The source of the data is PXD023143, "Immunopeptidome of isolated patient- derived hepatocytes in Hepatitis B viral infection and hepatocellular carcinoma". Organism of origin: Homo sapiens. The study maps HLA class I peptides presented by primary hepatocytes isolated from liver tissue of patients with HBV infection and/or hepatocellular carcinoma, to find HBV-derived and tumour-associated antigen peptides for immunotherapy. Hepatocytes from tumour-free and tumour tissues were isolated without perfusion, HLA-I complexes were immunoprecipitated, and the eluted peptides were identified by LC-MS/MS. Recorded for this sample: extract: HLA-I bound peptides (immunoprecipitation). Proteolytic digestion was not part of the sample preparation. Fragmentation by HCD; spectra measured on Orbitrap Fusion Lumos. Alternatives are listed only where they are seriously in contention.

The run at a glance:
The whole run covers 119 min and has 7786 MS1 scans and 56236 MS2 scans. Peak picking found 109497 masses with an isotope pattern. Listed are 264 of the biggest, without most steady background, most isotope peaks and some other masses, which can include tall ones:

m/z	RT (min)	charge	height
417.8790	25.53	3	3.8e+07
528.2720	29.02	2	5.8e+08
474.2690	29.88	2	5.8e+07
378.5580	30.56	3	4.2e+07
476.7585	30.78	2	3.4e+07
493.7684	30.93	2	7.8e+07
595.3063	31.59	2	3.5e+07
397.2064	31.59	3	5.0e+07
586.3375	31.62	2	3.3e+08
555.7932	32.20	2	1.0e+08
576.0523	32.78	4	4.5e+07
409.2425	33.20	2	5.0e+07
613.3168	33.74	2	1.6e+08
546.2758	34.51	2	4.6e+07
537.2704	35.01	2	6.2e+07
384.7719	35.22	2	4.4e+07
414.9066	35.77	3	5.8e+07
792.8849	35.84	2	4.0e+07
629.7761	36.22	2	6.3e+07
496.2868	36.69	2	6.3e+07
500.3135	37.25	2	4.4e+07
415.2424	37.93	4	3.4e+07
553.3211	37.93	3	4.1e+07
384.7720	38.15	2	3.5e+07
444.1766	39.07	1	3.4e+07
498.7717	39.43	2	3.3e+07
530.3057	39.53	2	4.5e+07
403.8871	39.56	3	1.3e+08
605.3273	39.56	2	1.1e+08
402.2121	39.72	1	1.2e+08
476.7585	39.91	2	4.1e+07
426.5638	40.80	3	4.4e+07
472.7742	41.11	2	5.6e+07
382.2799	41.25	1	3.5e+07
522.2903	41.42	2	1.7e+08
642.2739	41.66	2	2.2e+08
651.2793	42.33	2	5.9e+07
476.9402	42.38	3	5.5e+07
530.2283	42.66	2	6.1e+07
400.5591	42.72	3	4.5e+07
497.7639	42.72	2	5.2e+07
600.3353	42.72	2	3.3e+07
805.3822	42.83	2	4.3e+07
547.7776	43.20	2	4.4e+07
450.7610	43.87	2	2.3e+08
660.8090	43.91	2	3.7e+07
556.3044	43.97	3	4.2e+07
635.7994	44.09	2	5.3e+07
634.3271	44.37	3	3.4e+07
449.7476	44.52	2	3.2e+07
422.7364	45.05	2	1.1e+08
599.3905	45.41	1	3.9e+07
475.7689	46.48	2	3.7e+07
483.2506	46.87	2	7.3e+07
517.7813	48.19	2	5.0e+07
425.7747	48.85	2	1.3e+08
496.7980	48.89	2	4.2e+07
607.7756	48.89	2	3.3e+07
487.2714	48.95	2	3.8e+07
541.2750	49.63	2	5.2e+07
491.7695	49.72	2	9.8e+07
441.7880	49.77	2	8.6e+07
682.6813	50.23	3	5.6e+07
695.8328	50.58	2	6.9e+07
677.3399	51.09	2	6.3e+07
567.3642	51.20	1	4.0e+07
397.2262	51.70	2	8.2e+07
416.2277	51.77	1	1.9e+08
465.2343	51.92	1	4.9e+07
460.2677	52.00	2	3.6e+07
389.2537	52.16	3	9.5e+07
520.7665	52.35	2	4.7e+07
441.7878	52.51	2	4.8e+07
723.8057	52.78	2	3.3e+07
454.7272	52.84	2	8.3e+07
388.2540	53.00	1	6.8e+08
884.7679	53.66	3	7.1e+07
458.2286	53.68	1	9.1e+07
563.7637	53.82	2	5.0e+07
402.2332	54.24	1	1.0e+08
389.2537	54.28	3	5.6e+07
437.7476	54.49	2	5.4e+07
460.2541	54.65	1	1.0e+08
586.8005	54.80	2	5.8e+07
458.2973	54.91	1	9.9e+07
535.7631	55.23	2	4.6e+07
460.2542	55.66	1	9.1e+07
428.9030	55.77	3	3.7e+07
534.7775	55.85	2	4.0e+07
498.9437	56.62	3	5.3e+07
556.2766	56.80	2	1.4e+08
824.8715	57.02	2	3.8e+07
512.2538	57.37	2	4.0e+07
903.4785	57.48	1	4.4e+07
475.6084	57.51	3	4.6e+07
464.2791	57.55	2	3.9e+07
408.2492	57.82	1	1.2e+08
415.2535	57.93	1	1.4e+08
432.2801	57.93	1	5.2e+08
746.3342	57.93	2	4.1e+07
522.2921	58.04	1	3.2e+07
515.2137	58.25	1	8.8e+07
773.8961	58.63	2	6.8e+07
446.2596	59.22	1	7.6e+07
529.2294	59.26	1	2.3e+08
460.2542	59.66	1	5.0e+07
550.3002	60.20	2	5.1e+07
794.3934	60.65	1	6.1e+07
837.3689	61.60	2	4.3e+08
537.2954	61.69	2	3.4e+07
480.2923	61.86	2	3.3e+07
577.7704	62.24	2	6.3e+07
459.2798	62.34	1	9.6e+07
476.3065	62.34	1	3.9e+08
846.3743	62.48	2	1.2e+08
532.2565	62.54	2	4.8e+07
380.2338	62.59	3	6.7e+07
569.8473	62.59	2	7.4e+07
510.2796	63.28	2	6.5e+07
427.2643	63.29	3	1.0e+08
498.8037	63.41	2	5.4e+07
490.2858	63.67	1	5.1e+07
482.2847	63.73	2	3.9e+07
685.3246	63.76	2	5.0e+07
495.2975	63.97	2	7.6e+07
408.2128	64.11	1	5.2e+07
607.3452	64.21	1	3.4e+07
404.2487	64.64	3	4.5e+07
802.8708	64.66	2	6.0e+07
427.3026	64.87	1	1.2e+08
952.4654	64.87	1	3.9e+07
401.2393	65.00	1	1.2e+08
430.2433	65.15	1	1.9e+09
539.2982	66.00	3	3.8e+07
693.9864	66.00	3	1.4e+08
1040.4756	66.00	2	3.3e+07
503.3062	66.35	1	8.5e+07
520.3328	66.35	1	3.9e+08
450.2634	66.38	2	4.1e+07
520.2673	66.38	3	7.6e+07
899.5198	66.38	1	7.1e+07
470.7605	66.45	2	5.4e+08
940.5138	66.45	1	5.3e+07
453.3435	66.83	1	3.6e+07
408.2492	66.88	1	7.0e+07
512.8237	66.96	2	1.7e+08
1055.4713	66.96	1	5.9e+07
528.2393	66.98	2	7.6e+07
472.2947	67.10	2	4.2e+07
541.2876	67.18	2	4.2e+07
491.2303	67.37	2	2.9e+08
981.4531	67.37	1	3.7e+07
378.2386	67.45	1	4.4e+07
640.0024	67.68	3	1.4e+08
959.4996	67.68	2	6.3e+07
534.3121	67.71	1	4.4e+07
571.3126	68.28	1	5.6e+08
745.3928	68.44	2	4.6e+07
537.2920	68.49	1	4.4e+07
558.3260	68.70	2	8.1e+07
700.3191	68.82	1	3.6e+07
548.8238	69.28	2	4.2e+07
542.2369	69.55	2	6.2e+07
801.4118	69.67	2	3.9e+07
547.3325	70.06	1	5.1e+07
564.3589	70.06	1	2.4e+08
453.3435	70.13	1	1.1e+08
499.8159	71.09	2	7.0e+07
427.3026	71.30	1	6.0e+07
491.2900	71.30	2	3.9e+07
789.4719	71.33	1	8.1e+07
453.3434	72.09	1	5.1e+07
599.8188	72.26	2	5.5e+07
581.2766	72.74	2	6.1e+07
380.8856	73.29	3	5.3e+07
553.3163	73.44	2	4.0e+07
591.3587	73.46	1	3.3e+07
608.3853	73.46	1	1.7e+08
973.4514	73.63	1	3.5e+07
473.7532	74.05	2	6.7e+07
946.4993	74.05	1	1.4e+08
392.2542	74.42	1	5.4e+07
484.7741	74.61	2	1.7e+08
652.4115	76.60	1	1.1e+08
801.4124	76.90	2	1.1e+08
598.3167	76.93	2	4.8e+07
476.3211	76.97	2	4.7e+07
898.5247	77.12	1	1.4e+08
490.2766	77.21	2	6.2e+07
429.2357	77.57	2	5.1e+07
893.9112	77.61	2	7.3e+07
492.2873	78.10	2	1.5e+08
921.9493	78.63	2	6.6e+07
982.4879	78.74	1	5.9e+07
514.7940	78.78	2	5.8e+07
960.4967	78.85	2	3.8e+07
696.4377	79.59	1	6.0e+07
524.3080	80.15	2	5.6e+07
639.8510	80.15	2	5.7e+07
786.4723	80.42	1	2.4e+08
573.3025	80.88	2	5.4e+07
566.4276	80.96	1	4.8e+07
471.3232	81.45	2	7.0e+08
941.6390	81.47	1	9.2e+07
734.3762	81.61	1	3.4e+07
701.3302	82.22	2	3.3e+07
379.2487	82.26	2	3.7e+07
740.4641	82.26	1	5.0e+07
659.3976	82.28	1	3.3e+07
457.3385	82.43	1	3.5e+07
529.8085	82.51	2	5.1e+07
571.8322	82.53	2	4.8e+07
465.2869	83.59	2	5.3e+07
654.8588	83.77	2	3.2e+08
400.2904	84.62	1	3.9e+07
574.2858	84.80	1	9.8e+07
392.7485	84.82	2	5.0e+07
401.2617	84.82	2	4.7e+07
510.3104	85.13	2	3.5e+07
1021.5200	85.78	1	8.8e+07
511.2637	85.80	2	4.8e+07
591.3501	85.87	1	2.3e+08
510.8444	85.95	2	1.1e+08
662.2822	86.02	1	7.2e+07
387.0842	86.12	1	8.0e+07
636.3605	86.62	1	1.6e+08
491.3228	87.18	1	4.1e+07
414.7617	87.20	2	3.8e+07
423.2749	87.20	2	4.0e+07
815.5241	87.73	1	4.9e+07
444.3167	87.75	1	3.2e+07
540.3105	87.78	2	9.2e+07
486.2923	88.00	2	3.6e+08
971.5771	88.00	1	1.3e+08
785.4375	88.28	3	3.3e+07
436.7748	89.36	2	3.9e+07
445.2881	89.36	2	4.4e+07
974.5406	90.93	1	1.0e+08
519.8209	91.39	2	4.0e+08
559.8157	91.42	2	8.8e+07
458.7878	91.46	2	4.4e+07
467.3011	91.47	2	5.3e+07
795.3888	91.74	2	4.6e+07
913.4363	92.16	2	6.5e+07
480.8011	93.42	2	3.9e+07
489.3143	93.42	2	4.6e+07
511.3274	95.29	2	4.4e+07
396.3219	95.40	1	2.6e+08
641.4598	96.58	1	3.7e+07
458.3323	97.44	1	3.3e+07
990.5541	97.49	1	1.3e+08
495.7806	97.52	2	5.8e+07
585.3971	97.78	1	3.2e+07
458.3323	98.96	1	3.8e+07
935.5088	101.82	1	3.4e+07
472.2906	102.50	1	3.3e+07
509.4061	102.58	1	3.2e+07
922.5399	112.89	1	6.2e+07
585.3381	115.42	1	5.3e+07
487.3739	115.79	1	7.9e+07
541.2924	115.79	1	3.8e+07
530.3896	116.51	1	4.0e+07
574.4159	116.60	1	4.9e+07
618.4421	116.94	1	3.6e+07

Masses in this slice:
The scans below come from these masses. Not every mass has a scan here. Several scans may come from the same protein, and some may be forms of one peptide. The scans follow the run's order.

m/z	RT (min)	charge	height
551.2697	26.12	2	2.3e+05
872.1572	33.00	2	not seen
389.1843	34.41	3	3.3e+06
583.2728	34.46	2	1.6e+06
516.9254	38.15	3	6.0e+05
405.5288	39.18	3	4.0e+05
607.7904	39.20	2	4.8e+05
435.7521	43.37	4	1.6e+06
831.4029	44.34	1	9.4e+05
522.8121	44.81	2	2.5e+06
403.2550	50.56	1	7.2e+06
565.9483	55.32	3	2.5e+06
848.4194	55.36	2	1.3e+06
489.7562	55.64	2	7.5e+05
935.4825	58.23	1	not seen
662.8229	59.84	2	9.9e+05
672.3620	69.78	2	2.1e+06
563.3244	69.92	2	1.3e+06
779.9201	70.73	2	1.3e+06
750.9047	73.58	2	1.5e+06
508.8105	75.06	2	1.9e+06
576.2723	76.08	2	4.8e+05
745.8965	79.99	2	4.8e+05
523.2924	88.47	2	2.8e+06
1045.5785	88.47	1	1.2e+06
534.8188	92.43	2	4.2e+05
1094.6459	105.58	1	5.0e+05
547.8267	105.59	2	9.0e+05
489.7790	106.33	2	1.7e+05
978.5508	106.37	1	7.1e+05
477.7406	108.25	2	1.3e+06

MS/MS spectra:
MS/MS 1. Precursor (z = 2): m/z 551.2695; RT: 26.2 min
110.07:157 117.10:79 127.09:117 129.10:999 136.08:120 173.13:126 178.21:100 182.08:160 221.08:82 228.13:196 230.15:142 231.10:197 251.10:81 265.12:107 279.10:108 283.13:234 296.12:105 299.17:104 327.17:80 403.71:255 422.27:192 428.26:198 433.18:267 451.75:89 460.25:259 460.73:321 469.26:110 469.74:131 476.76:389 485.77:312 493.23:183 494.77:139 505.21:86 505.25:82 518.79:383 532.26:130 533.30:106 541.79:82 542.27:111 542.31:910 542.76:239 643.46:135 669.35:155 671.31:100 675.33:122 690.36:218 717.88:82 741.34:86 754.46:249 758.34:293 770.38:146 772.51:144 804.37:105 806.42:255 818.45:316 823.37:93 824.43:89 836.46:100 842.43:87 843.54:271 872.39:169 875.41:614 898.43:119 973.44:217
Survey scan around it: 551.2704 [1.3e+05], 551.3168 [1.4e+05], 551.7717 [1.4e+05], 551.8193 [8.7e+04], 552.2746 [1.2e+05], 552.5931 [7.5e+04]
Top hit: KTNPEVHNY
Reliability: confident
Alternative assignments: -
Source protein: Band 4.1-like protein 4B (EPB41L4B, Q9H329)
Ion assignments: 460.73 = b8(2+) | 758.34 = y6 | 433.18 = y3 | 806.42 = b7 | 403.71 = b7(2+) | 542.76 = precursor-NH3(2+) | 973.44 = y8 | 872.39 = y7 | 182.08 = y1 | 110.07 = imm(H) | 669.35 = b6 | 230.15 = b2 | 532.26 = y4 | 136.08 = imm(Y) | 542.27 = precursor-H2O(2+) | 279.10 = y2-NH3 | 296.12 = y2 | 327.17 = b3-NH3
Looks chimeric with: VQAEGEAEAAK (2+, m/z 551.77): 228.13 = b2 | 299.17 = b3 | 675.33 = y7 | 804.37 = y8 | 875.41 = y9

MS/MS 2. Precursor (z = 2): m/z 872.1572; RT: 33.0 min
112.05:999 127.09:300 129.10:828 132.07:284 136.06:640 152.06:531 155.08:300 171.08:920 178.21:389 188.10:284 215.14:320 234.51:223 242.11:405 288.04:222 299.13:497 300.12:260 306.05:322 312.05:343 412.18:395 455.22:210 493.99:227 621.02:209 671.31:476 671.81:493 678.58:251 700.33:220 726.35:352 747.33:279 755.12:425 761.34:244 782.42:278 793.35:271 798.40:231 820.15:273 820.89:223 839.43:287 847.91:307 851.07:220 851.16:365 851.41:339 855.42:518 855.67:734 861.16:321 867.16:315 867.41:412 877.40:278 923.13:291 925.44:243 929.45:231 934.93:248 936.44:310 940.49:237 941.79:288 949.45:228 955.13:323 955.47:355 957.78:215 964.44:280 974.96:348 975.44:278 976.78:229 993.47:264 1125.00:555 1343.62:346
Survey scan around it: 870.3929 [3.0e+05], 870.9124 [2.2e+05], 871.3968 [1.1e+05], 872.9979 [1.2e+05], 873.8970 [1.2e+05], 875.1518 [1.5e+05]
Top hit: not identified

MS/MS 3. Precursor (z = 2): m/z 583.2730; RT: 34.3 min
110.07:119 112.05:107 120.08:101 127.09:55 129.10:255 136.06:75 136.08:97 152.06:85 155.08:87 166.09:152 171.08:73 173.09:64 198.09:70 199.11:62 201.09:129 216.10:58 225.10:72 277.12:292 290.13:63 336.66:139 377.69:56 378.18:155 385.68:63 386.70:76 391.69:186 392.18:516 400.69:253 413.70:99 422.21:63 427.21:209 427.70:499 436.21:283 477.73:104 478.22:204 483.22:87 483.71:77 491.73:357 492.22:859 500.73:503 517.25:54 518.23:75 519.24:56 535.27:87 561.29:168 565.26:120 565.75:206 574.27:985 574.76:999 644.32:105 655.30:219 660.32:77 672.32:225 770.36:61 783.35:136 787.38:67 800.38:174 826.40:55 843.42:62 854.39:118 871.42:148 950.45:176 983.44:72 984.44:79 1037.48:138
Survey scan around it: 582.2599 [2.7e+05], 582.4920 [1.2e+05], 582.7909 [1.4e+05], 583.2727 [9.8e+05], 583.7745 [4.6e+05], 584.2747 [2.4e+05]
Top hit: QSYRHQAEF
Reliability: confident
Alternative assignments: -
Source protein: Leukocyte immunoglobulin-like receptor subfamily B member 5 (LILRB5, O75023)
Ion assignments: 574.76 = precursor-NH3(2+) | 574.27 = precursor-H2O(2+) | 492.22 = b8-NH3(2+) | 392.18 = b6-NH3(2+) | 500.73 = b8(2+) | 427.70 = b7-NH3(2+) | 491.73 = b8-H2O(2+) | 277.12 = y2-H2O | 436.21 = b7(2+) | 400.69 = b6(2+) | 672.32 = b5 | 655.30 = b5-NH3 | 427.21 = b7-H2O(2+) | 391.69 = b6-H2O(2+) | 950.45 = y7 | 800.38 = b6 | 166.09 = y1 | 871.42 = b7 | 336.66 = b5(2+) | 1037.48 = y8 | 783.35 = b6-NH3 | 201.09 = int. AE | 110.07 = imm(H) | 854.39 = b7-NH3 | 644.32 = a5 | 120.08 = imm(F) | 136.08 = imm(Y) | 535.27 = b4 | 518.23 = b4-NH3 | 198.09 = b2-H2O | 787.38 = y6 | 173.09 = int. AE-CO | 385.68 = y6-NH3(2+) | 843.42 = a7 | 770.36 = y6-NH3 | 216.10 = b2 | 519.24 = y8(2+) | 517.25 = b4-H2O

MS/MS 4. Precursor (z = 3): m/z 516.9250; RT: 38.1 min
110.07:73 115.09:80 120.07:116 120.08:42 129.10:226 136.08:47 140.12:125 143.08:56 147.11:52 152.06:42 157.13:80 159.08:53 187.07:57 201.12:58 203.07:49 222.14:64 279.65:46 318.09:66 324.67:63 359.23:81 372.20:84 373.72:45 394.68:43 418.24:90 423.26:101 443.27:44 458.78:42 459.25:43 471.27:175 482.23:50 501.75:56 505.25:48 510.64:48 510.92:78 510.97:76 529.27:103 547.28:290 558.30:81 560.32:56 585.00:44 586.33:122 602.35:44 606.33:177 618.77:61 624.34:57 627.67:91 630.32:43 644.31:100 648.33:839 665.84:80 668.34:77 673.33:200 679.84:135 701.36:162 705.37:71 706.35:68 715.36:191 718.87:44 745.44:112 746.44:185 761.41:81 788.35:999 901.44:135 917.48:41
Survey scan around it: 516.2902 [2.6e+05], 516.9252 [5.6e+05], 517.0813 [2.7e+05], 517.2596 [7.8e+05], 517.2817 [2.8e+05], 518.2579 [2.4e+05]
Top hit: SRQVSDDLTERAAT
Reliability: confident
Alternative assignments: -
Source protein: Prohibitin 1 (PHB1, P35232)
Ion assignments: 788.35 = b7 | 648.33 = y6 | 547.28 = y5 | 673.33 = b6 | 715.36 = b13(2+) | 471.27 = b4 | 901.44 = b8 | 679.84 = b12(2+) | 120.07 = y1 | 529.27 = y5-H2O | 644.31 = b11(2+) | 418.24 = y4 | 372.20 = b3 | 558.30 = b5 | 761.41 = y7 | 115.09 = int. AA-CO | 510.92 = precursor-H2O(3+) | 706.35 = b13-H2O(2+) | 318.09 = int. SDD | 324.67 = y6(2+) | 143.08 = int. AA | 501.75 = b9(2+) | 203.07 = int. SD | 279.65 = b5(2+) | 443.27 = a4 | 394.68 = b7(2+) | 630.32 = y6-H2O

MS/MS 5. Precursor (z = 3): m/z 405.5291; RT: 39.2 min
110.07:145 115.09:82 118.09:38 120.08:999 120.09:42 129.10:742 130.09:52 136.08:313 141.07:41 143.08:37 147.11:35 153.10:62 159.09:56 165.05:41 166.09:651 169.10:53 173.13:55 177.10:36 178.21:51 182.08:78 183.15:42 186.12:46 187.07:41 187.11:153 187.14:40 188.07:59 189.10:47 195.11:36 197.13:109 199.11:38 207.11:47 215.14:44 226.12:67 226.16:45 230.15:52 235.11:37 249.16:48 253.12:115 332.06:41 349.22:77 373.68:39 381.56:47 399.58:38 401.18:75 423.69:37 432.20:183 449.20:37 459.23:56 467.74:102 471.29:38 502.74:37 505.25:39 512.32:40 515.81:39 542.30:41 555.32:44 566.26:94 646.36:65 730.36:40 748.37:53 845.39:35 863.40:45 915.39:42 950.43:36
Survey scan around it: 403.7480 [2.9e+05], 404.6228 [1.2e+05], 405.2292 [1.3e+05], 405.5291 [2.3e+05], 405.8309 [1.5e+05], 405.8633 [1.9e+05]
Top hit: KTM(ox)DGKADVSF
Reliability: confident
Alternative assignments: -
Source protein: UMP-CMP kinase (CMPK1, P30085)
Ion assignments: 120.08 = imm(F) | 166.09 = y1 | 432.20 = b8(2+) | 253.12 = y2 | 748.37 = b7 | 230.15 = b2 | 730.36 = b7-H2O | 423.69 = b8-NH3(2+) | 449.20 = y4-H2O | 235.11 = y2-H2O | 845.39 = b8-H2O

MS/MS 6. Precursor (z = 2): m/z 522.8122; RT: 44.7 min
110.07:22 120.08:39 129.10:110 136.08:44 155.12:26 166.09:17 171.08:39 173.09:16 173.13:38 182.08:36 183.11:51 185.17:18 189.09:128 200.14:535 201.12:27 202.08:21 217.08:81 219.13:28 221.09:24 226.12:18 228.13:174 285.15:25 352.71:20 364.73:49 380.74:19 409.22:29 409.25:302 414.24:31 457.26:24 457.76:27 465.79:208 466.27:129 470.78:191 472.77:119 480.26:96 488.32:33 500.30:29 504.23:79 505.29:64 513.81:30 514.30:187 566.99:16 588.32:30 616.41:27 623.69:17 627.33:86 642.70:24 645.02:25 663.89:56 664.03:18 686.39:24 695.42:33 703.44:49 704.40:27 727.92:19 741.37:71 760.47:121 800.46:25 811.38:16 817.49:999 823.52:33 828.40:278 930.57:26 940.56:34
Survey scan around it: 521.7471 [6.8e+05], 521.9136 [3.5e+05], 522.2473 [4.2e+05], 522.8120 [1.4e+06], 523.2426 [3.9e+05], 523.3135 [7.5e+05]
Top hit: NLGGSKRISI
Reliability: confident
Alternative assignments: -
Source protein: Keratin, type II cytoskeletal 5 (KRT5, P13647) (or a close relative), a common contaminant
Ion assignments: 817.49 = y8 | 200.14 = a2 | 409.25 = y8(2+) | 465.79 = y9(2+) | 514.30 = precursor-NH3(2+) | 228.13 = b2 | 760.47 = y7 | 703.44 = y6 | 488.32 = y4 | 513.81 = precursor-H2O(2+) | 219.13 = y2 | 616.41 = y5 | 201.12 = y2-H2O | 457.76 = b9(2+) 13C | 930.57 = y9 | 800.46 = y8-NH3 | 285.15 = b3 | 457.26 = b9(2+) | 202.08 = int. GGS | 380.74 = y7(2+)

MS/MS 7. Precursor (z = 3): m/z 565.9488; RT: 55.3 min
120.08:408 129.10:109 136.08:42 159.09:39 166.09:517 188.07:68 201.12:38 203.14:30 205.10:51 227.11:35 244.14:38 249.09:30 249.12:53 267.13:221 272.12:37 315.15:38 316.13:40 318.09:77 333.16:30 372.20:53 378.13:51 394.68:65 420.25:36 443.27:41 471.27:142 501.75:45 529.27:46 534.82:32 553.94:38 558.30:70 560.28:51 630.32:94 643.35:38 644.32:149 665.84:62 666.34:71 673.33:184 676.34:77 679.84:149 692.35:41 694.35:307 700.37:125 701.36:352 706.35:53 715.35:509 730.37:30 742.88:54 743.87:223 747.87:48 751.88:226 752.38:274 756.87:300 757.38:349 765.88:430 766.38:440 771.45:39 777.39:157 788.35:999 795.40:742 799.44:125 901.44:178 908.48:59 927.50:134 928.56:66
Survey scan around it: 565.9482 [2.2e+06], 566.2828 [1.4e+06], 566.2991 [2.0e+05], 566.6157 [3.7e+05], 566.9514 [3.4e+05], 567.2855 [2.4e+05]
Against scan 4, this peptide measures about 147.07 Da heavier. Recurring here: that scan's b6, b7, b7(2+), b8, b9(2+), b11(2+), b12(2+) and b13(2+). Shifted by that mass: that scan's y1 to 267.13 (y2 here), y5 to 694.35 (y6 here), y6 to 795.40 (y7 here), y7 to 908.48 (y8 here).
Top hit: SRQVSDDLTERAATF
Reliability: confident
Alternative assignments: -
Source protein: Prohibitin 1 (PHB1, P35232)
Ion assignments: 788.35 = b7 | 795.40 = y7 | 166.09 = y1 | 715.35 = b13(2+) | 766.38 = b14(2+) 13C | 765.88 = b14(2+) | 120.08 = imm(F) | 757.38 = b14-H2O(2+) 13C | 694.35 = y6 | 756.87 = b14-H2O(2+) | 267.13 = y2 | 673.33 = b6 | 901.44 = b8 | 777.39 = y7-H2O | 644.32 = b11(2+) | 679.84 = b12(2+) | 471.27 = b4 | 676.34 = y6-H2O | 318.09 = int. SDD | 558.30 = b5 | 394.68 = b7(2+) | 908.48 = y8 | 372.20 = b3 | 249.12 = y2-H2O | 706.35 = b13-H2O(2+) | 560.28 = precursor-NH3(3+) | 501.75 = b9(2+) | 443.27 = a4 | 244.14 = b2 | 227.11 = b2-NH3

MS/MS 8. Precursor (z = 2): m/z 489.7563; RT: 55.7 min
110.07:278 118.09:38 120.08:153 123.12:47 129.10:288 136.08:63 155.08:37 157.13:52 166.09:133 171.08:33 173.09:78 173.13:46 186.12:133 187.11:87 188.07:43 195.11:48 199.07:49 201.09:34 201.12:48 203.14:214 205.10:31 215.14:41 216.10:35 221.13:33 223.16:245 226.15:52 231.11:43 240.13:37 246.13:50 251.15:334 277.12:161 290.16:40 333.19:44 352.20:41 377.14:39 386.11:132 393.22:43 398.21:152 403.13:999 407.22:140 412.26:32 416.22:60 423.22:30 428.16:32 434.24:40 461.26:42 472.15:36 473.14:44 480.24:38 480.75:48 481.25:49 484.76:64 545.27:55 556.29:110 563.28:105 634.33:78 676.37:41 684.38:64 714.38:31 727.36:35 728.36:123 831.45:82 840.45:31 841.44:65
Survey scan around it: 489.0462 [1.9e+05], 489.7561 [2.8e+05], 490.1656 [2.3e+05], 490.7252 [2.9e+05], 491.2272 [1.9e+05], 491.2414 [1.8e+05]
Top hit: HLTFGKEF
Reliability: confident
Alternative assignments: -
Source protein: Prohibitin 1 (PHB1, P35232)
Ion assignments: 251.15 = b2 | 110.07 = imm(H) | 223.16 = a2 | 277.12 = y2-H2O | 120.08 = imm(F) | 398.21 = b7-H2O(2+) | 407.22 = b7(2+) | 166.09 = y1 | 728.36 = y6 | 556.29 = b5 | 841.44 = y7 | 684.38 = b6 | 481.25 = precursor-H2O(2+) 13C | 480.75 = precursor-H2O(2+) | 333.19 = int. FGK | 352.20 = b3 | 434.24 = int. TFGK | 480.24 = y4 | 423.22 = y3

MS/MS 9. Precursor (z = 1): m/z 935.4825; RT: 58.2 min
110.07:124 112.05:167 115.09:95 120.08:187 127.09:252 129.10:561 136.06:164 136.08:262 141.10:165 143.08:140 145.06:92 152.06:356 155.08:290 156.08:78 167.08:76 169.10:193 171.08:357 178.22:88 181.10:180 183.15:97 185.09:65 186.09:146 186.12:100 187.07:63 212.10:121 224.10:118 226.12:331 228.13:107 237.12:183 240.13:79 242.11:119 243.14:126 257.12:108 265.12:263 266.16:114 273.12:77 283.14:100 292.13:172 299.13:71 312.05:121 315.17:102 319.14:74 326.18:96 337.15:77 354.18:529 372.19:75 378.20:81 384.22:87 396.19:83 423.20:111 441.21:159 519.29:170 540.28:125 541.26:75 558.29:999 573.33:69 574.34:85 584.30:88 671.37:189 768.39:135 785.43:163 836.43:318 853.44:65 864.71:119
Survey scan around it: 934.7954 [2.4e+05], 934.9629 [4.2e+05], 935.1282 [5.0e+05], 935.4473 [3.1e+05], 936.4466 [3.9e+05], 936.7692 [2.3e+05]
Top hit: TYLPAGQSV
Reliability: leaning
Alternative assignments: -
Source protein: Prohibitin 1 (PHB1, P35232), if the peptide is right
Ion assignments: 558.29 = y6 | 354.18 = int. PAGQ | 226.12 = int. PAG | 265.12 = b2 | 136.08 = imm(Y) | 671.37 = y7 | 237.12 = a2 | 441.21 = int. PAGQS | 540.28 = y6-H2O | 257.12 = int. AGQ | 315.17 = y3-H2O | 378.20 = b3 | 273.12 = int. GQS | 541.26 = y6-NH3 | 372.19 = y4-H2O

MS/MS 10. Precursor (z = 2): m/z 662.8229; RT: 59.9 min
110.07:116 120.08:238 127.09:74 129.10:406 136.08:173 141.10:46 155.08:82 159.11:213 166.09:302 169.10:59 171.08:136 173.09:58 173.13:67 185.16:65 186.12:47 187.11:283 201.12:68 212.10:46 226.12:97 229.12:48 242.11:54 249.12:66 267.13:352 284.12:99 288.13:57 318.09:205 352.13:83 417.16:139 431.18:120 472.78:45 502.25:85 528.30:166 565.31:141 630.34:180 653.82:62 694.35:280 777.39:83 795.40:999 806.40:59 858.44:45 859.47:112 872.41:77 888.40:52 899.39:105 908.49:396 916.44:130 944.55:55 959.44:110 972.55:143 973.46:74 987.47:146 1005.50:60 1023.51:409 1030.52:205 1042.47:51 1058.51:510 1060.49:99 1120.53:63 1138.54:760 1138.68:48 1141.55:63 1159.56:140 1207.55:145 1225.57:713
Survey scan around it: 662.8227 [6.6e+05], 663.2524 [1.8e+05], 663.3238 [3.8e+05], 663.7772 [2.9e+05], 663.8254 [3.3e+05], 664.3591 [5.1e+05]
Against scan 7, the neutral mass is about 371.19 Da lighter. Shared peaks include scan 7's y1, y2, y6, y7 and y8. Shifted by that mass: that scan's b5 to 187.11 (b2 here), b7 to 417.16 (b4 here).
Top hit: VSDDLTERAATF
Reliability: confident
Alternative assignments: -
Source protein: Prohibitin 1 (PHB1, P35232)
Ion assignments: 795.40 = y7 | 1138.54 = y10 | 1225.57 = y11 | 1058.51 = b10 | 1023.51 = y9 | 908.49 = y8 | 267.13 = y2 | 166.09 = y1 | 187.11 = b2 | 694.35 = y6 | 120.08 = imm(F) | 159.11 = a2 | 1030.52 = a10 | 318.09 = int. SDD | 987.47 = b9 | 1207.55 = y11-H2O | 565.31 = y5 | 1159.56 = b11 | 417.16 = b4 | 916.44 = b8 | 431.18 = int. SDDL | 284.12 = b3-H2O | 777.39 = y7-H2O | 155.08 = int. AT-H2O | 201.12 = int. DL-CO | 249.12 = y2-H2O | 1120.53 = y10-H2O | 1141.55 = b11-H2O | 653.82 = precursor-H2O(2+) | 1005.50 = y9-H2O | 169.10 = b2-H2O | 173.09 = int. AT | 229.12 = int. DL

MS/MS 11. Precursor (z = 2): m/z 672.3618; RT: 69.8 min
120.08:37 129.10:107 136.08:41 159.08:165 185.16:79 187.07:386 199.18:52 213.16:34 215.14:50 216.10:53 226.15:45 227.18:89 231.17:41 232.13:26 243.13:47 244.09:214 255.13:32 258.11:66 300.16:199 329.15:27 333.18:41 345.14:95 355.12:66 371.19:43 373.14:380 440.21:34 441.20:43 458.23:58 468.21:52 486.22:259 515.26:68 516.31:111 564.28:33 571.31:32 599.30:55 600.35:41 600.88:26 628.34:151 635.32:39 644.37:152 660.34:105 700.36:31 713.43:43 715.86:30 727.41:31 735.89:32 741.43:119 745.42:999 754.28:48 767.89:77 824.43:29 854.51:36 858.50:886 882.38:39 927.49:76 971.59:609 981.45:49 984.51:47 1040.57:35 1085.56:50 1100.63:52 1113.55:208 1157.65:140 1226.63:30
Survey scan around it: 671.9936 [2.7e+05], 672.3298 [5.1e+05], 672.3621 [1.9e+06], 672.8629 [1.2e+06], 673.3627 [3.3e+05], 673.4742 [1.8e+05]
Top hit: DAGELITQRELV
Reliability: confident
Alternative assignments: -
Source protein: Prohibitin 1 (PHB1, P35232)
Ion assignments: 745.42 = y6 | 858.50 = y7 | 971.59 = y8 | 187.07 = b2 | 373.14 = b4 | 486.22 = b5 | 244.09 = b3 | 1113.55 = b10 | 300.16 = int. GEL | 159.08 = a2 | 644.37 = y5 | 1157.65 = y10 | 516.31 = y4 | 345.14 = a4 | 227.18 = int. LI | 515.26 = int. TQRE | 355.12 = b4-H2O | 258.11 = int. AGE | 458.23 = a5 | 599.30 = b6 | 216.10 = a3 | 468.21 = b5-H2O | 1100.63 = y9 | 199.18 = int. LI-CO | 1085.56 = a10 | 215.14 = int. IT | 984.51 = b9 | 243.13 = int. EL | 371.19 = int. AGEL | 231.17 = y2 | 213.16 = y2-H2O | 571.31 = a6 | 727.41 = y6-H2O | 1226.63 = b11

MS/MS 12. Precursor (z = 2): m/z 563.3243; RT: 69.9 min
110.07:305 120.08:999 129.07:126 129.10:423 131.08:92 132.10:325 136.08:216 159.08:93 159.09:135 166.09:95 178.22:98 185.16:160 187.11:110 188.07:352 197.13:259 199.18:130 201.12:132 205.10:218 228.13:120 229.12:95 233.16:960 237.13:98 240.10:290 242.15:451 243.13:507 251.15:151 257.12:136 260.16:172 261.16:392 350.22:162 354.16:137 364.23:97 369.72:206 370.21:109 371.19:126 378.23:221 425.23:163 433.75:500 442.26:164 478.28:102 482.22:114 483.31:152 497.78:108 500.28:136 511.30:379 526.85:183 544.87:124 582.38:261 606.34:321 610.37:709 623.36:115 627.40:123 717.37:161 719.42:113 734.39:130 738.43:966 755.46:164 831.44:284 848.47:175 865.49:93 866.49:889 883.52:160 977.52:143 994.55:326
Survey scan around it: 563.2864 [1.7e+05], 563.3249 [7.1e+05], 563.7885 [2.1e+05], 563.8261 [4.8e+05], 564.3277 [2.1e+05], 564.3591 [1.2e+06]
Top hit: FLLHVQQQI
Reliability: confident
Alternative assignments: -
Source protein: Protein transport protein Sec24B (SEC24B, O95487)
Ion assignments: 120.08 = imm(F) | 738.43 = b6 | 233.16 = a2 | 866.49 = b7 | 610.37 = b5 | 243.13 = y2-NH3 | 433.75 = b7(2+) | 242.15 = y2-H2O | 261.16 = b2 | 511.30 = b4 | 994.55 = b8 | 132.10 = y1 | 110.07 = imm(H) | 582.38 = a5 | 369.72 = b6(2+) | 260.16 = y2 | 425.23 = b7-NH3(2+) | 350.22 = int. LHV | 483.31 = a4 | 251.15 = int. LH | 977.52 = b8-NH3 | 257.12 = int. QQ | 371.19 = y3-NH3 | 228.13 = int. VQ | 370.21 = y3-H2O | 497.78 = b8(2+) | 478.28 = int. LHVQ | 237.13 = int. HV | 364.23 = int. LLH | 865.49 = y7

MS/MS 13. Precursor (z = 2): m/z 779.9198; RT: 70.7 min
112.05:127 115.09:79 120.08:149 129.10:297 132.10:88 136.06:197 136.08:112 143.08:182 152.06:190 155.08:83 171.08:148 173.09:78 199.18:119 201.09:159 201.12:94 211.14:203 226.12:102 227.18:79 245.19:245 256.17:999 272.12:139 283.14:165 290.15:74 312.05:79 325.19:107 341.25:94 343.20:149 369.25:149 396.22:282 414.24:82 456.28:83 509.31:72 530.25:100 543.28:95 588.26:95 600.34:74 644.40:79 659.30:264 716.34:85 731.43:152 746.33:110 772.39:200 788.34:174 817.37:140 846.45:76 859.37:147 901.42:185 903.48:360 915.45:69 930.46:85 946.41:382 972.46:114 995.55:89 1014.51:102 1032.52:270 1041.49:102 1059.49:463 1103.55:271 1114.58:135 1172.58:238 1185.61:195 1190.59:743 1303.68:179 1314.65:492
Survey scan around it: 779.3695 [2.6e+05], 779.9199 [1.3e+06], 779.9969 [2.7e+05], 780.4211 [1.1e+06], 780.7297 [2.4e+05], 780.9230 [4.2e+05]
Top hit: AAIISAEGDSKAAELI
Reliability: confident
Alternative assignments: -
Source protein: Prohibitin 1 (PHB1, P35232)
Ion assignments: 256.17 = b3 | 1190.59 = y12 | 1314.65 = b14 | 903.48 = y9 | 1103.55 = y11 | 1032.52 = y10 | 245.19 = y2 | 1172.58 = y12-H2O | 1185.61 = b13 | 143.08 = b2 | 1303.68 = y13 | 201.09 = int. AE | 731.43 = y7 | 369.25 = b4 | 272.12 = int. AAE | 1114.58 = b12 | 1014.51 = y10-H2O | 543.28 = y11-H2O(2+) | 341.25 = a4 | 201.12 = int. IS | 132.10 = y1 | 456.28 = b5 | 227.18 = y2-H2O | 644.40 = y6 | 115.09 = a2 | 173.09 = int. AE-CO | 846.45 = y8 | 509.31 = b6-H2O | 915.45 = b10

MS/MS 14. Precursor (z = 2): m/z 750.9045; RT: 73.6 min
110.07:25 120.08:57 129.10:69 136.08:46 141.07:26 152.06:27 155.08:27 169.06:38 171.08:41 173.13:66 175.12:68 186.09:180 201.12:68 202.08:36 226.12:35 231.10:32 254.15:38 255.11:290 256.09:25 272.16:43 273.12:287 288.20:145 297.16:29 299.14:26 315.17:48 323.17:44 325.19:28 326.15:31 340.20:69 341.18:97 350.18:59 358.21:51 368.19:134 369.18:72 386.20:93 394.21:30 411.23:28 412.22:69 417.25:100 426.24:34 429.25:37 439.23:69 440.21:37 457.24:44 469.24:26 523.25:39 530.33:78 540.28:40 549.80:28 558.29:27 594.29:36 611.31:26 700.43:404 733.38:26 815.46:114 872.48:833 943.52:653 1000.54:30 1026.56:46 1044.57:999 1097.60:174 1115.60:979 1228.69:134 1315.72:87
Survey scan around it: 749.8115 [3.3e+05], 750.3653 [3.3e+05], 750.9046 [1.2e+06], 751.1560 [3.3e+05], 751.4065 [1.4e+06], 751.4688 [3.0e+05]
Top hit: ANSLATAGDGLIELR
Reliability: confident
Alternative assignments: -
Source protein: Prohibitin 1 (PHB1, P35232)
Ion assignments: 1044.57 = y10 | 1115.60 = y11 | 872.48 = y8 | 943.52 = y9 | 700.43 = y6 | 255.11 = b3-H2O | 273.12 = b3 | 186.09 = b2 | 1097.60 = y11-H2O | 288.20 = y2 | 1228.69 = y12 | 368.19 = b4-H2O | 815.46 = y7 | 417.25 = y3 | 386.20 = b4 | 1315.72 = y13 | 530.33 = y4 | 369.18 = b4-NH3 | 439.23 = b5-H2O | 201.12 = int. SL | 175.12 = y1 | 173.13 = int. SL-CO | 358.21 = a4 | 315.17 = int. NSL | 1026.56 = y10-H2O | 457.24 = b5 | 272.16 = int. SLA | 540.28 = b6-H2O | 169.06 = b2-NH3 | 254.15 = int. SLA-H2O | 429.25 = a5 | 440.21 = b5-NH3 | 202.08 = int. NS | 297.16 = int. NSL-H2O | 558.29 = b6 | 611.31 = b7-H2O | 256.09 = b3-NH3

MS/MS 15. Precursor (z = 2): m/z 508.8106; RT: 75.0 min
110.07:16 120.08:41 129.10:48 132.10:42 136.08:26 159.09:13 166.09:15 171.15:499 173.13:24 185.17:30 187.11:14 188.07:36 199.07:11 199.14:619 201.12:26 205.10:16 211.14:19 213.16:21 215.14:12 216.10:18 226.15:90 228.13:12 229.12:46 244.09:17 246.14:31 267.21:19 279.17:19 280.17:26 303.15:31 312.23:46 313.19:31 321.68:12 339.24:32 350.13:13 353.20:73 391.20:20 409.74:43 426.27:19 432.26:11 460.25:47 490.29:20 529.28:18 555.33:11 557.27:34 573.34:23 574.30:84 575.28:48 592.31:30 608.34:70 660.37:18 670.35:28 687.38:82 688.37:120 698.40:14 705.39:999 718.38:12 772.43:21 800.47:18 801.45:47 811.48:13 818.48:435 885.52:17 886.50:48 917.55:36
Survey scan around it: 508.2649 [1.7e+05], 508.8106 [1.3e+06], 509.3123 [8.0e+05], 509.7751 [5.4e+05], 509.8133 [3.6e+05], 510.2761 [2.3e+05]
Top hit: VVIPKSFNL
Reliability: confident
Alternative assignments: -
Source protein: Aldo-keto reductase family 1 member D1 (AKR1D1, P51857)
Ion assignments: 705.39 = y6 | 199.14 = b2 | 171.15 = a2 | 818.48 = y7 | 688.37 = y6-NH3 | 226.15 = int. PK | 574.30 = int. PKSFN | 687.38 = y6-H2O | 353.20 = y6(2+) | 608.34 = y5 | 460.25 = int. PKSF | 801.45 = y7-NH3 | 312.23 = b3 | 229.12 = y2-NH3 | 409.74 = y7(2+) | 132.10 = y1 | 120.08 = imm(F) | 917.55 = y8 | 339.24 = int. IPK | 313.19 = int. PKS | 246.14 = y2 | 185.17 = int. VI-CO | 213.16 = int. VI | 211.14 = int. IP | 426.27 = int. IPKS | 800.47 = y7-H2O | 885.52 = b8 | 228.13 = y2-H2O

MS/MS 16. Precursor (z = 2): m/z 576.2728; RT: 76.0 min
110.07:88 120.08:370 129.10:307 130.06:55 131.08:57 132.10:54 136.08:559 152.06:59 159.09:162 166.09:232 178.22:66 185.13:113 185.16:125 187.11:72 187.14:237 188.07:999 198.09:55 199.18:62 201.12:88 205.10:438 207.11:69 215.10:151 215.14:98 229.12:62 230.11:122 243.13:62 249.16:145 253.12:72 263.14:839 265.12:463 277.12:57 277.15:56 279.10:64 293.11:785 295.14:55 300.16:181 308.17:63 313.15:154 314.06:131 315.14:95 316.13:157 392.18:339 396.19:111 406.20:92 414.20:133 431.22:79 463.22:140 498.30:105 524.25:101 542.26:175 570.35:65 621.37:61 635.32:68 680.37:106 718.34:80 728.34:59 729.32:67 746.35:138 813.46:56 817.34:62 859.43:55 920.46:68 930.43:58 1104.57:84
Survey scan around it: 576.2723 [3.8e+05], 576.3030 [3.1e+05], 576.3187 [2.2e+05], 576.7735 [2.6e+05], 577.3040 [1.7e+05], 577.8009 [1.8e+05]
Top hit: YELPTNTQW
Reliability: confident
Alternative assignments: -
Source protein: Protein transport protein Sec31A (SEC31A, O94979)
Ion assignments: 293.11 = b2 | 136.08 = imm(Y) | 265.12 = a2 | 205.10 = y1 | 542.26 = int. PTNTQ | 159.09 = imm(W) | 316.13 = y2-NH3 | 313.15 = int. PTN | 746.35 = y6 | 414.20 = int. PTNT | 315.14 = y2-H2O | 406.20 = b3 | 718.34 = b6 | 729.32 = y6-NH3 | 728.34 = y6-H2O | 930.43 = b8-NH3 | 859.43 = y7 | 295.14 = int. PTN-H2O

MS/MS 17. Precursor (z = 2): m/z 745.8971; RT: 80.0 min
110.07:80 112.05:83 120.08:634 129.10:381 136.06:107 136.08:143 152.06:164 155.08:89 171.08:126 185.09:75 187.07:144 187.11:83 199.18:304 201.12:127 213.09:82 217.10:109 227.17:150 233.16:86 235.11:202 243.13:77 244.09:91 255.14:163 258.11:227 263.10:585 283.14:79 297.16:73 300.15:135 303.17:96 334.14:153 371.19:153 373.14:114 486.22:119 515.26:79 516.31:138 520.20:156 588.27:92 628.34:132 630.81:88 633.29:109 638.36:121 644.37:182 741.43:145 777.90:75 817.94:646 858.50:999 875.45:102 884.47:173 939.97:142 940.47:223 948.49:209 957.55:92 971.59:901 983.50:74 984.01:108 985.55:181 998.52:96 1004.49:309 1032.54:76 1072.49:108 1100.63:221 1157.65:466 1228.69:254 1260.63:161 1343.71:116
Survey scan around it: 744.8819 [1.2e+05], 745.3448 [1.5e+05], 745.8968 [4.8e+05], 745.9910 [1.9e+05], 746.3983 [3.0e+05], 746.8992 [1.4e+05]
Compared with scan 11, this peptide measures about 147.07 Da heavier. Shared peaks include that scan's y4, y5, y7, y8, y9 and y10. Moved by the same mass: that scan's b2 to 334.14 (b3 here), b4 to 520.20 (b5 here), b5 to 633.29 (b6 here), b10 to 1260.63 (b11 here).
Top hit: FDAGELITQRELV
Reliability: confident
Alternative assignments: -
Source protein: Prohibitin 1 (PHB1, P35232)
Ion assignments: 858.50 = y7 | 971.59 = y8 | 120.08 = imm(F) | 263.10 = b2 | 1157.65 = y10 | 199.18 = int. LI-CO | 1228.69 = y11 | 258.11 = int. AGE | 1100.63 = y9 | 235.11 = a2 | 644.37 = y5 | 1260.63 = b11 | 520.20 = b5 | 334.14 = b3 | 371.19 = int. AGEL | 227.17 = int. LI | 187.07 = int. DA | 516.31 = y4 | 300.15 = int. GEL | 1343.71 = y12 | 373.14 = int. DAGE | 633.29 = b6 | 244.09 = int. DAG | 630.81 = b11(2+) | 515.26 = int. TQRE | 243.13 = int. EL

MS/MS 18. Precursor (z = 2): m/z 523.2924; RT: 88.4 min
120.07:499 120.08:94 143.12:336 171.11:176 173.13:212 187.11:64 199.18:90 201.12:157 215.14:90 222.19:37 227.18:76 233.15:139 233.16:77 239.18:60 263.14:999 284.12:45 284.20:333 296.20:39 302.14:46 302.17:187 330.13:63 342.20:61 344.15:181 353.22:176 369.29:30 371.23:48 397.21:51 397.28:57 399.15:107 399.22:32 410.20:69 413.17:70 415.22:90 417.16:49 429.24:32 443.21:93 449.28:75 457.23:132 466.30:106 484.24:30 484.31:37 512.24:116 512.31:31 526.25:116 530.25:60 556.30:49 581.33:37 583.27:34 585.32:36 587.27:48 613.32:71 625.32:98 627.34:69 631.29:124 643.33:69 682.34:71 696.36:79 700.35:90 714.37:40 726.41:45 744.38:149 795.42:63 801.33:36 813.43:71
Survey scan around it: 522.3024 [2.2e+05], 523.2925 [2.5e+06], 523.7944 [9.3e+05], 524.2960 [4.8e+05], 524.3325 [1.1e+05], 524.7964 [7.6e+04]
Top hit: GLILDDVSLT
Reliability: confident
Alternative assignments: -
Source protein: Prohibitin 1 (PHB1, P35232)
Ion assignments: 120.07 = y1 | 143.12 = a2 | 284.20 = b3 | 302.17 = y3-H2O | 344.15 = int. LDD | 171.11 = b2 | 744.38 = y7-H2O | 233.15 = y2 | 457.23 = int. ILDD | 631.29 = y6-H2O | 443.21 = int. LDDV | 215.14 = y2-H2O | 415.22 = int. DVSL | 813.43 = b8 | 627.34 = b6 | 795.42 = b8-H2O | 330.13 = int. DDV | 342.20 = int. ILD | 397.28 = b4 | 417.16 = int. DDVS | 302.14 = int. DVS | 726.41 = b7 | 284.12 = int. DVS-H2O | 484.31 = a5 | 512.31 = b5 | 369.29 = a4

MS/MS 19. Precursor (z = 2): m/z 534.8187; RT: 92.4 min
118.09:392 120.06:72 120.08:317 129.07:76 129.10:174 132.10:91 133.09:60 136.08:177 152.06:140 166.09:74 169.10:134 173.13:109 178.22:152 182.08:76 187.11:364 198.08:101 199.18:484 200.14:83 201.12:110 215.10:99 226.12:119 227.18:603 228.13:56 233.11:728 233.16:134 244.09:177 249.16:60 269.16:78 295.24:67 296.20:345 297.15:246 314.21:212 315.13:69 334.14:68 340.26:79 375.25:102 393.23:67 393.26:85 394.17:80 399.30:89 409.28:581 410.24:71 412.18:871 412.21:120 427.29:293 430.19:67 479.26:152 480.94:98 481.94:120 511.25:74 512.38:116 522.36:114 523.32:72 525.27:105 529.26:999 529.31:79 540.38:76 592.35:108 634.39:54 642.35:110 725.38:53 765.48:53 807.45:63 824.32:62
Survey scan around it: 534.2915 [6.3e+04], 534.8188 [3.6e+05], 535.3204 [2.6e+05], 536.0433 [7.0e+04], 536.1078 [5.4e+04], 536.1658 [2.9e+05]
Top hit: LLLSLPAGADV
Reliability: confident
Alternative assignments: -
Source protein: Glypican-6 (GPC6, Q9Y625)
Ion assignments: 529.26 = y6 | 412.18 = int. PAGAD | 233.11 = y2 | 227.18 = b2 | 409.28 = b4-H2O | 199.18 = a2 | 118.09 = y1 | 296.20 = int. LLS-H2O | 427.29 = b4 | 297.15 = int. PAGA | 314.21 = int. LLS | 244.09 = int. GAD | 169.10 = int. PA | 226.12 = int. PAG | 512.38 = a5 | 522.36 = b5-H2O | 642.35 = y7 | 201.12 = int. LS | 173.13 = int. LS-CO | 215.10 = y2-H2O | 399.30 = a4 | 340.26 = b3 | 540.38 = b5 | 129.07 = int. AG | 511.25 = y6-H2O | 315.13 = int. AGAD | 765.48 = b8

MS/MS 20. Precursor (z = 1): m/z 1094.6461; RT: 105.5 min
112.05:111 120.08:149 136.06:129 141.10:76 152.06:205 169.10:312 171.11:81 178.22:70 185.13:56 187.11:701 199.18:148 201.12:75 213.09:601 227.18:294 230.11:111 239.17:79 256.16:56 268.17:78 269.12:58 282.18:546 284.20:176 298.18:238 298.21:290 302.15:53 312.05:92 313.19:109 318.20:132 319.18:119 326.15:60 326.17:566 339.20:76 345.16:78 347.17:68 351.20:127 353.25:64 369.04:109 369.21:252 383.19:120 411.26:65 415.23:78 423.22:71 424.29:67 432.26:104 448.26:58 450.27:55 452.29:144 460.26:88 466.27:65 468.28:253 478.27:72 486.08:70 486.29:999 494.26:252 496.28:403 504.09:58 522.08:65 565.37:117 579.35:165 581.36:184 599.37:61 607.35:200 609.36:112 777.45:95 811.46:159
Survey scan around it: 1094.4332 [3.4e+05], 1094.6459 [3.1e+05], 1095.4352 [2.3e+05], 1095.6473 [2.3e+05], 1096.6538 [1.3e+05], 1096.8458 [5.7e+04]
Top hit: GLIPDIPALSV
Reliability: confident
Alternative assignments: -
Source protein: Leukocyte immunoglobulin-like receptor subfamily B member 5 (LILRB5, O75023)
Ion assignments: 486.29 = y5 | 187.11 = y2-H2O | 326.17 = int. IPD | 282.18 = int. IPA | 496.28 = b5 | 468.28 = y5-H2O | 369.21 = int. PALS | 494.26 = int. PDIPA | 607.35 = int. PDIPAL | 581.36 = y6-H2O | 284.20 = b3 | 811.46 = y8 | 318.20 = y3 | 609.36 = b6 | 777.45 = b8 | 171.11 = b2 | 478.27 = b5-H2O | 423.22 = int. PDIP | 599.37 = y6

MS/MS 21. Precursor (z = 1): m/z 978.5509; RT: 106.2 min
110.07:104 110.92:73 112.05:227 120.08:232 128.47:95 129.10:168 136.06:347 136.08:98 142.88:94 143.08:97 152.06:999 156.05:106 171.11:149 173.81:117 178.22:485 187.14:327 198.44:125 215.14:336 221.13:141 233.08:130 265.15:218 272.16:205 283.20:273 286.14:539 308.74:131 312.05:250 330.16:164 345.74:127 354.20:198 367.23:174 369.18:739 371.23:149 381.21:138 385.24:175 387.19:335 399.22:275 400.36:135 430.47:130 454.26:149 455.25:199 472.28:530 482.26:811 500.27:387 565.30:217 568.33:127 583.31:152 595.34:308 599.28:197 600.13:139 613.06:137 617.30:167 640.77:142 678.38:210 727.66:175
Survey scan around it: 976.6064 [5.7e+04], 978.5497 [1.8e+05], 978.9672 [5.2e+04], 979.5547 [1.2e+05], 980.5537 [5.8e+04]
Top hit: TLDGLLTFV
Reliability: confident
Alternative assignments: -
Source protein: Leukocyte immunoglobulin-like receptor subfamily B member 5 (LILRB5, O75023)
Ion assignments: 482.26 = b5-H2O | 369.18 = b4-H2O | 286.14 = int. LDG | 472.28 = a5 | 500.27 = b5 | 215.14 = b2 | 387.19 = b4 | 187.14 = a2 | 595.34 = b6-H2O | 399.22 = int. LDGL | 120.08 = imm(F) | 265.15 = y2 | 385.24 = int. GLLT | 330.16 = b3

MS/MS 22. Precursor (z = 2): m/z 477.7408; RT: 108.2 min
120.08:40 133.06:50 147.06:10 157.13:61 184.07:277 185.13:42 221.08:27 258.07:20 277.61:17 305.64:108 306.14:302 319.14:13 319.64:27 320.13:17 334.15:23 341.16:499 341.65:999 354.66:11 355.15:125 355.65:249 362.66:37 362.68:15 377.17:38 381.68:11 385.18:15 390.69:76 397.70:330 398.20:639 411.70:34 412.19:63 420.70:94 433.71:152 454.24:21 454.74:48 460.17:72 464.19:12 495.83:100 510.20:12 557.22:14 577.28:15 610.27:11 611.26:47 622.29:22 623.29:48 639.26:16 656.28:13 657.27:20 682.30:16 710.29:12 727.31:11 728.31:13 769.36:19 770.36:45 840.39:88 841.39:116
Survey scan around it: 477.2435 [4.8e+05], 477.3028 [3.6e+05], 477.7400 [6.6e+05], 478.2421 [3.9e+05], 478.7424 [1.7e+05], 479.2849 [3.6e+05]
Top hit: not identified

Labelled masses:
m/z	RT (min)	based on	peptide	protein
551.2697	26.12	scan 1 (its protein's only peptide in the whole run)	KTNPEVHNY	EPB41L4B (rests on one peptide)
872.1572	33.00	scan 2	unassigned	-
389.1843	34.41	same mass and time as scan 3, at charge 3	QSYRHQAEF	LILRB5
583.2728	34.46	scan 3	QSYRHQAEF	LILRB5
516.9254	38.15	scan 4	SRQVSDDLTERAAT	PHB1
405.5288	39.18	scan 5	KTM(ox)DGKADVSF	CMPK1
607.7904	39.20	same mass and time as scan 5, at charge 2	KTM(ox)DGKADVSF	CMPK1
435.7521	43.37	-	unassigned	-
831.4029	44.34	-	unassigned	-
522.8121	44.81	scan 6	NLGGSKRISI	KRT5 (or a close relative), a contaminant
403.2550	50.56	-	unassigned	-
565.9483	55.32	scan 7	SRQVSDDLTERAATF	PHB1
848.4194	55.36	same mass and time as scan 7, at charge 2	SRQVSDDLTERAATF	PHB1
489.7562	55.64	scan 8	HLTFGKEF	PHB1
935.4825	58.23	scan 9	TYLPAGQSV (uncertain)	PHB1, if the peptide is right
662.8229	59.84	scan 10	VSDDLTERAATF	PHB1
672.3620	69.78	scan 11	DAGELITQRELV	PHB1
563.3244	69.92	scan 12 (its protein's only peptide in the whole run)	FLLHVQQQI	SEC24B (rests on one peptide)
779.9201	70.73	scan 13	AAIISAEGDSKAAELI	PHB1
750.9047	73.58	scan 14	ANSLATAGDGLIELR	PHB1
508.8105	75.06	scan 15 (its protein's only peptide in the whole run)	VVIPKSFNL	AKR1D1 (rests on one peptide)
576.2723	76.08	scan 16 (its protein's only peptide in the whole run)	YELPTNTQW	SEC31A (rests on one peptide)
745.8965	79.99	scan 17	FDAGELITQRELV	PHB1
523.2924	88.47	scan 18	GLILDDVSLT	PHB1
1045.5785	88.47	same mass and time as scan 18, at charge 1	GLILDDVSLT	PHB1
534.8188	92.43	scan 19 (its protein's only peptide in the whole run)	LLLSLPAGADV	GPC6 (rests on one peptide)
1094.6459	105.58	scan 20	GLIPDIPALSV	LILRB5
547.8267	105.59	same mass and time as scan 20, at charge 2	GLIPDIPALSV	LILRB5
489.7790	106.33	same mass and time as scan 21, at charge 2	TLDGLLTFV	LILRB5
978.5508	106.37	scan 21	TLDGLLTFV	LILRB5
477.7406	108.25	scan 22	unassigned	-

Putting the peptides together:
- Scans 3, 20 and 21: 3 peptides of Leukocyte immunoglobulin-like receptor subfamily B member 5 (LILRB5, O75023). These scans cover residues 146-154, 318-328 and 372-380 of its 590 residues.
- Scans 4, 7, 8, 10, 11, 13, 14, 17 and 18: 9 peptides of Prohibitin 1 (PHB1, P35232). These scans cover residues 134-179 and 209-239 of its 272 residues. Scan 9 may belong here too.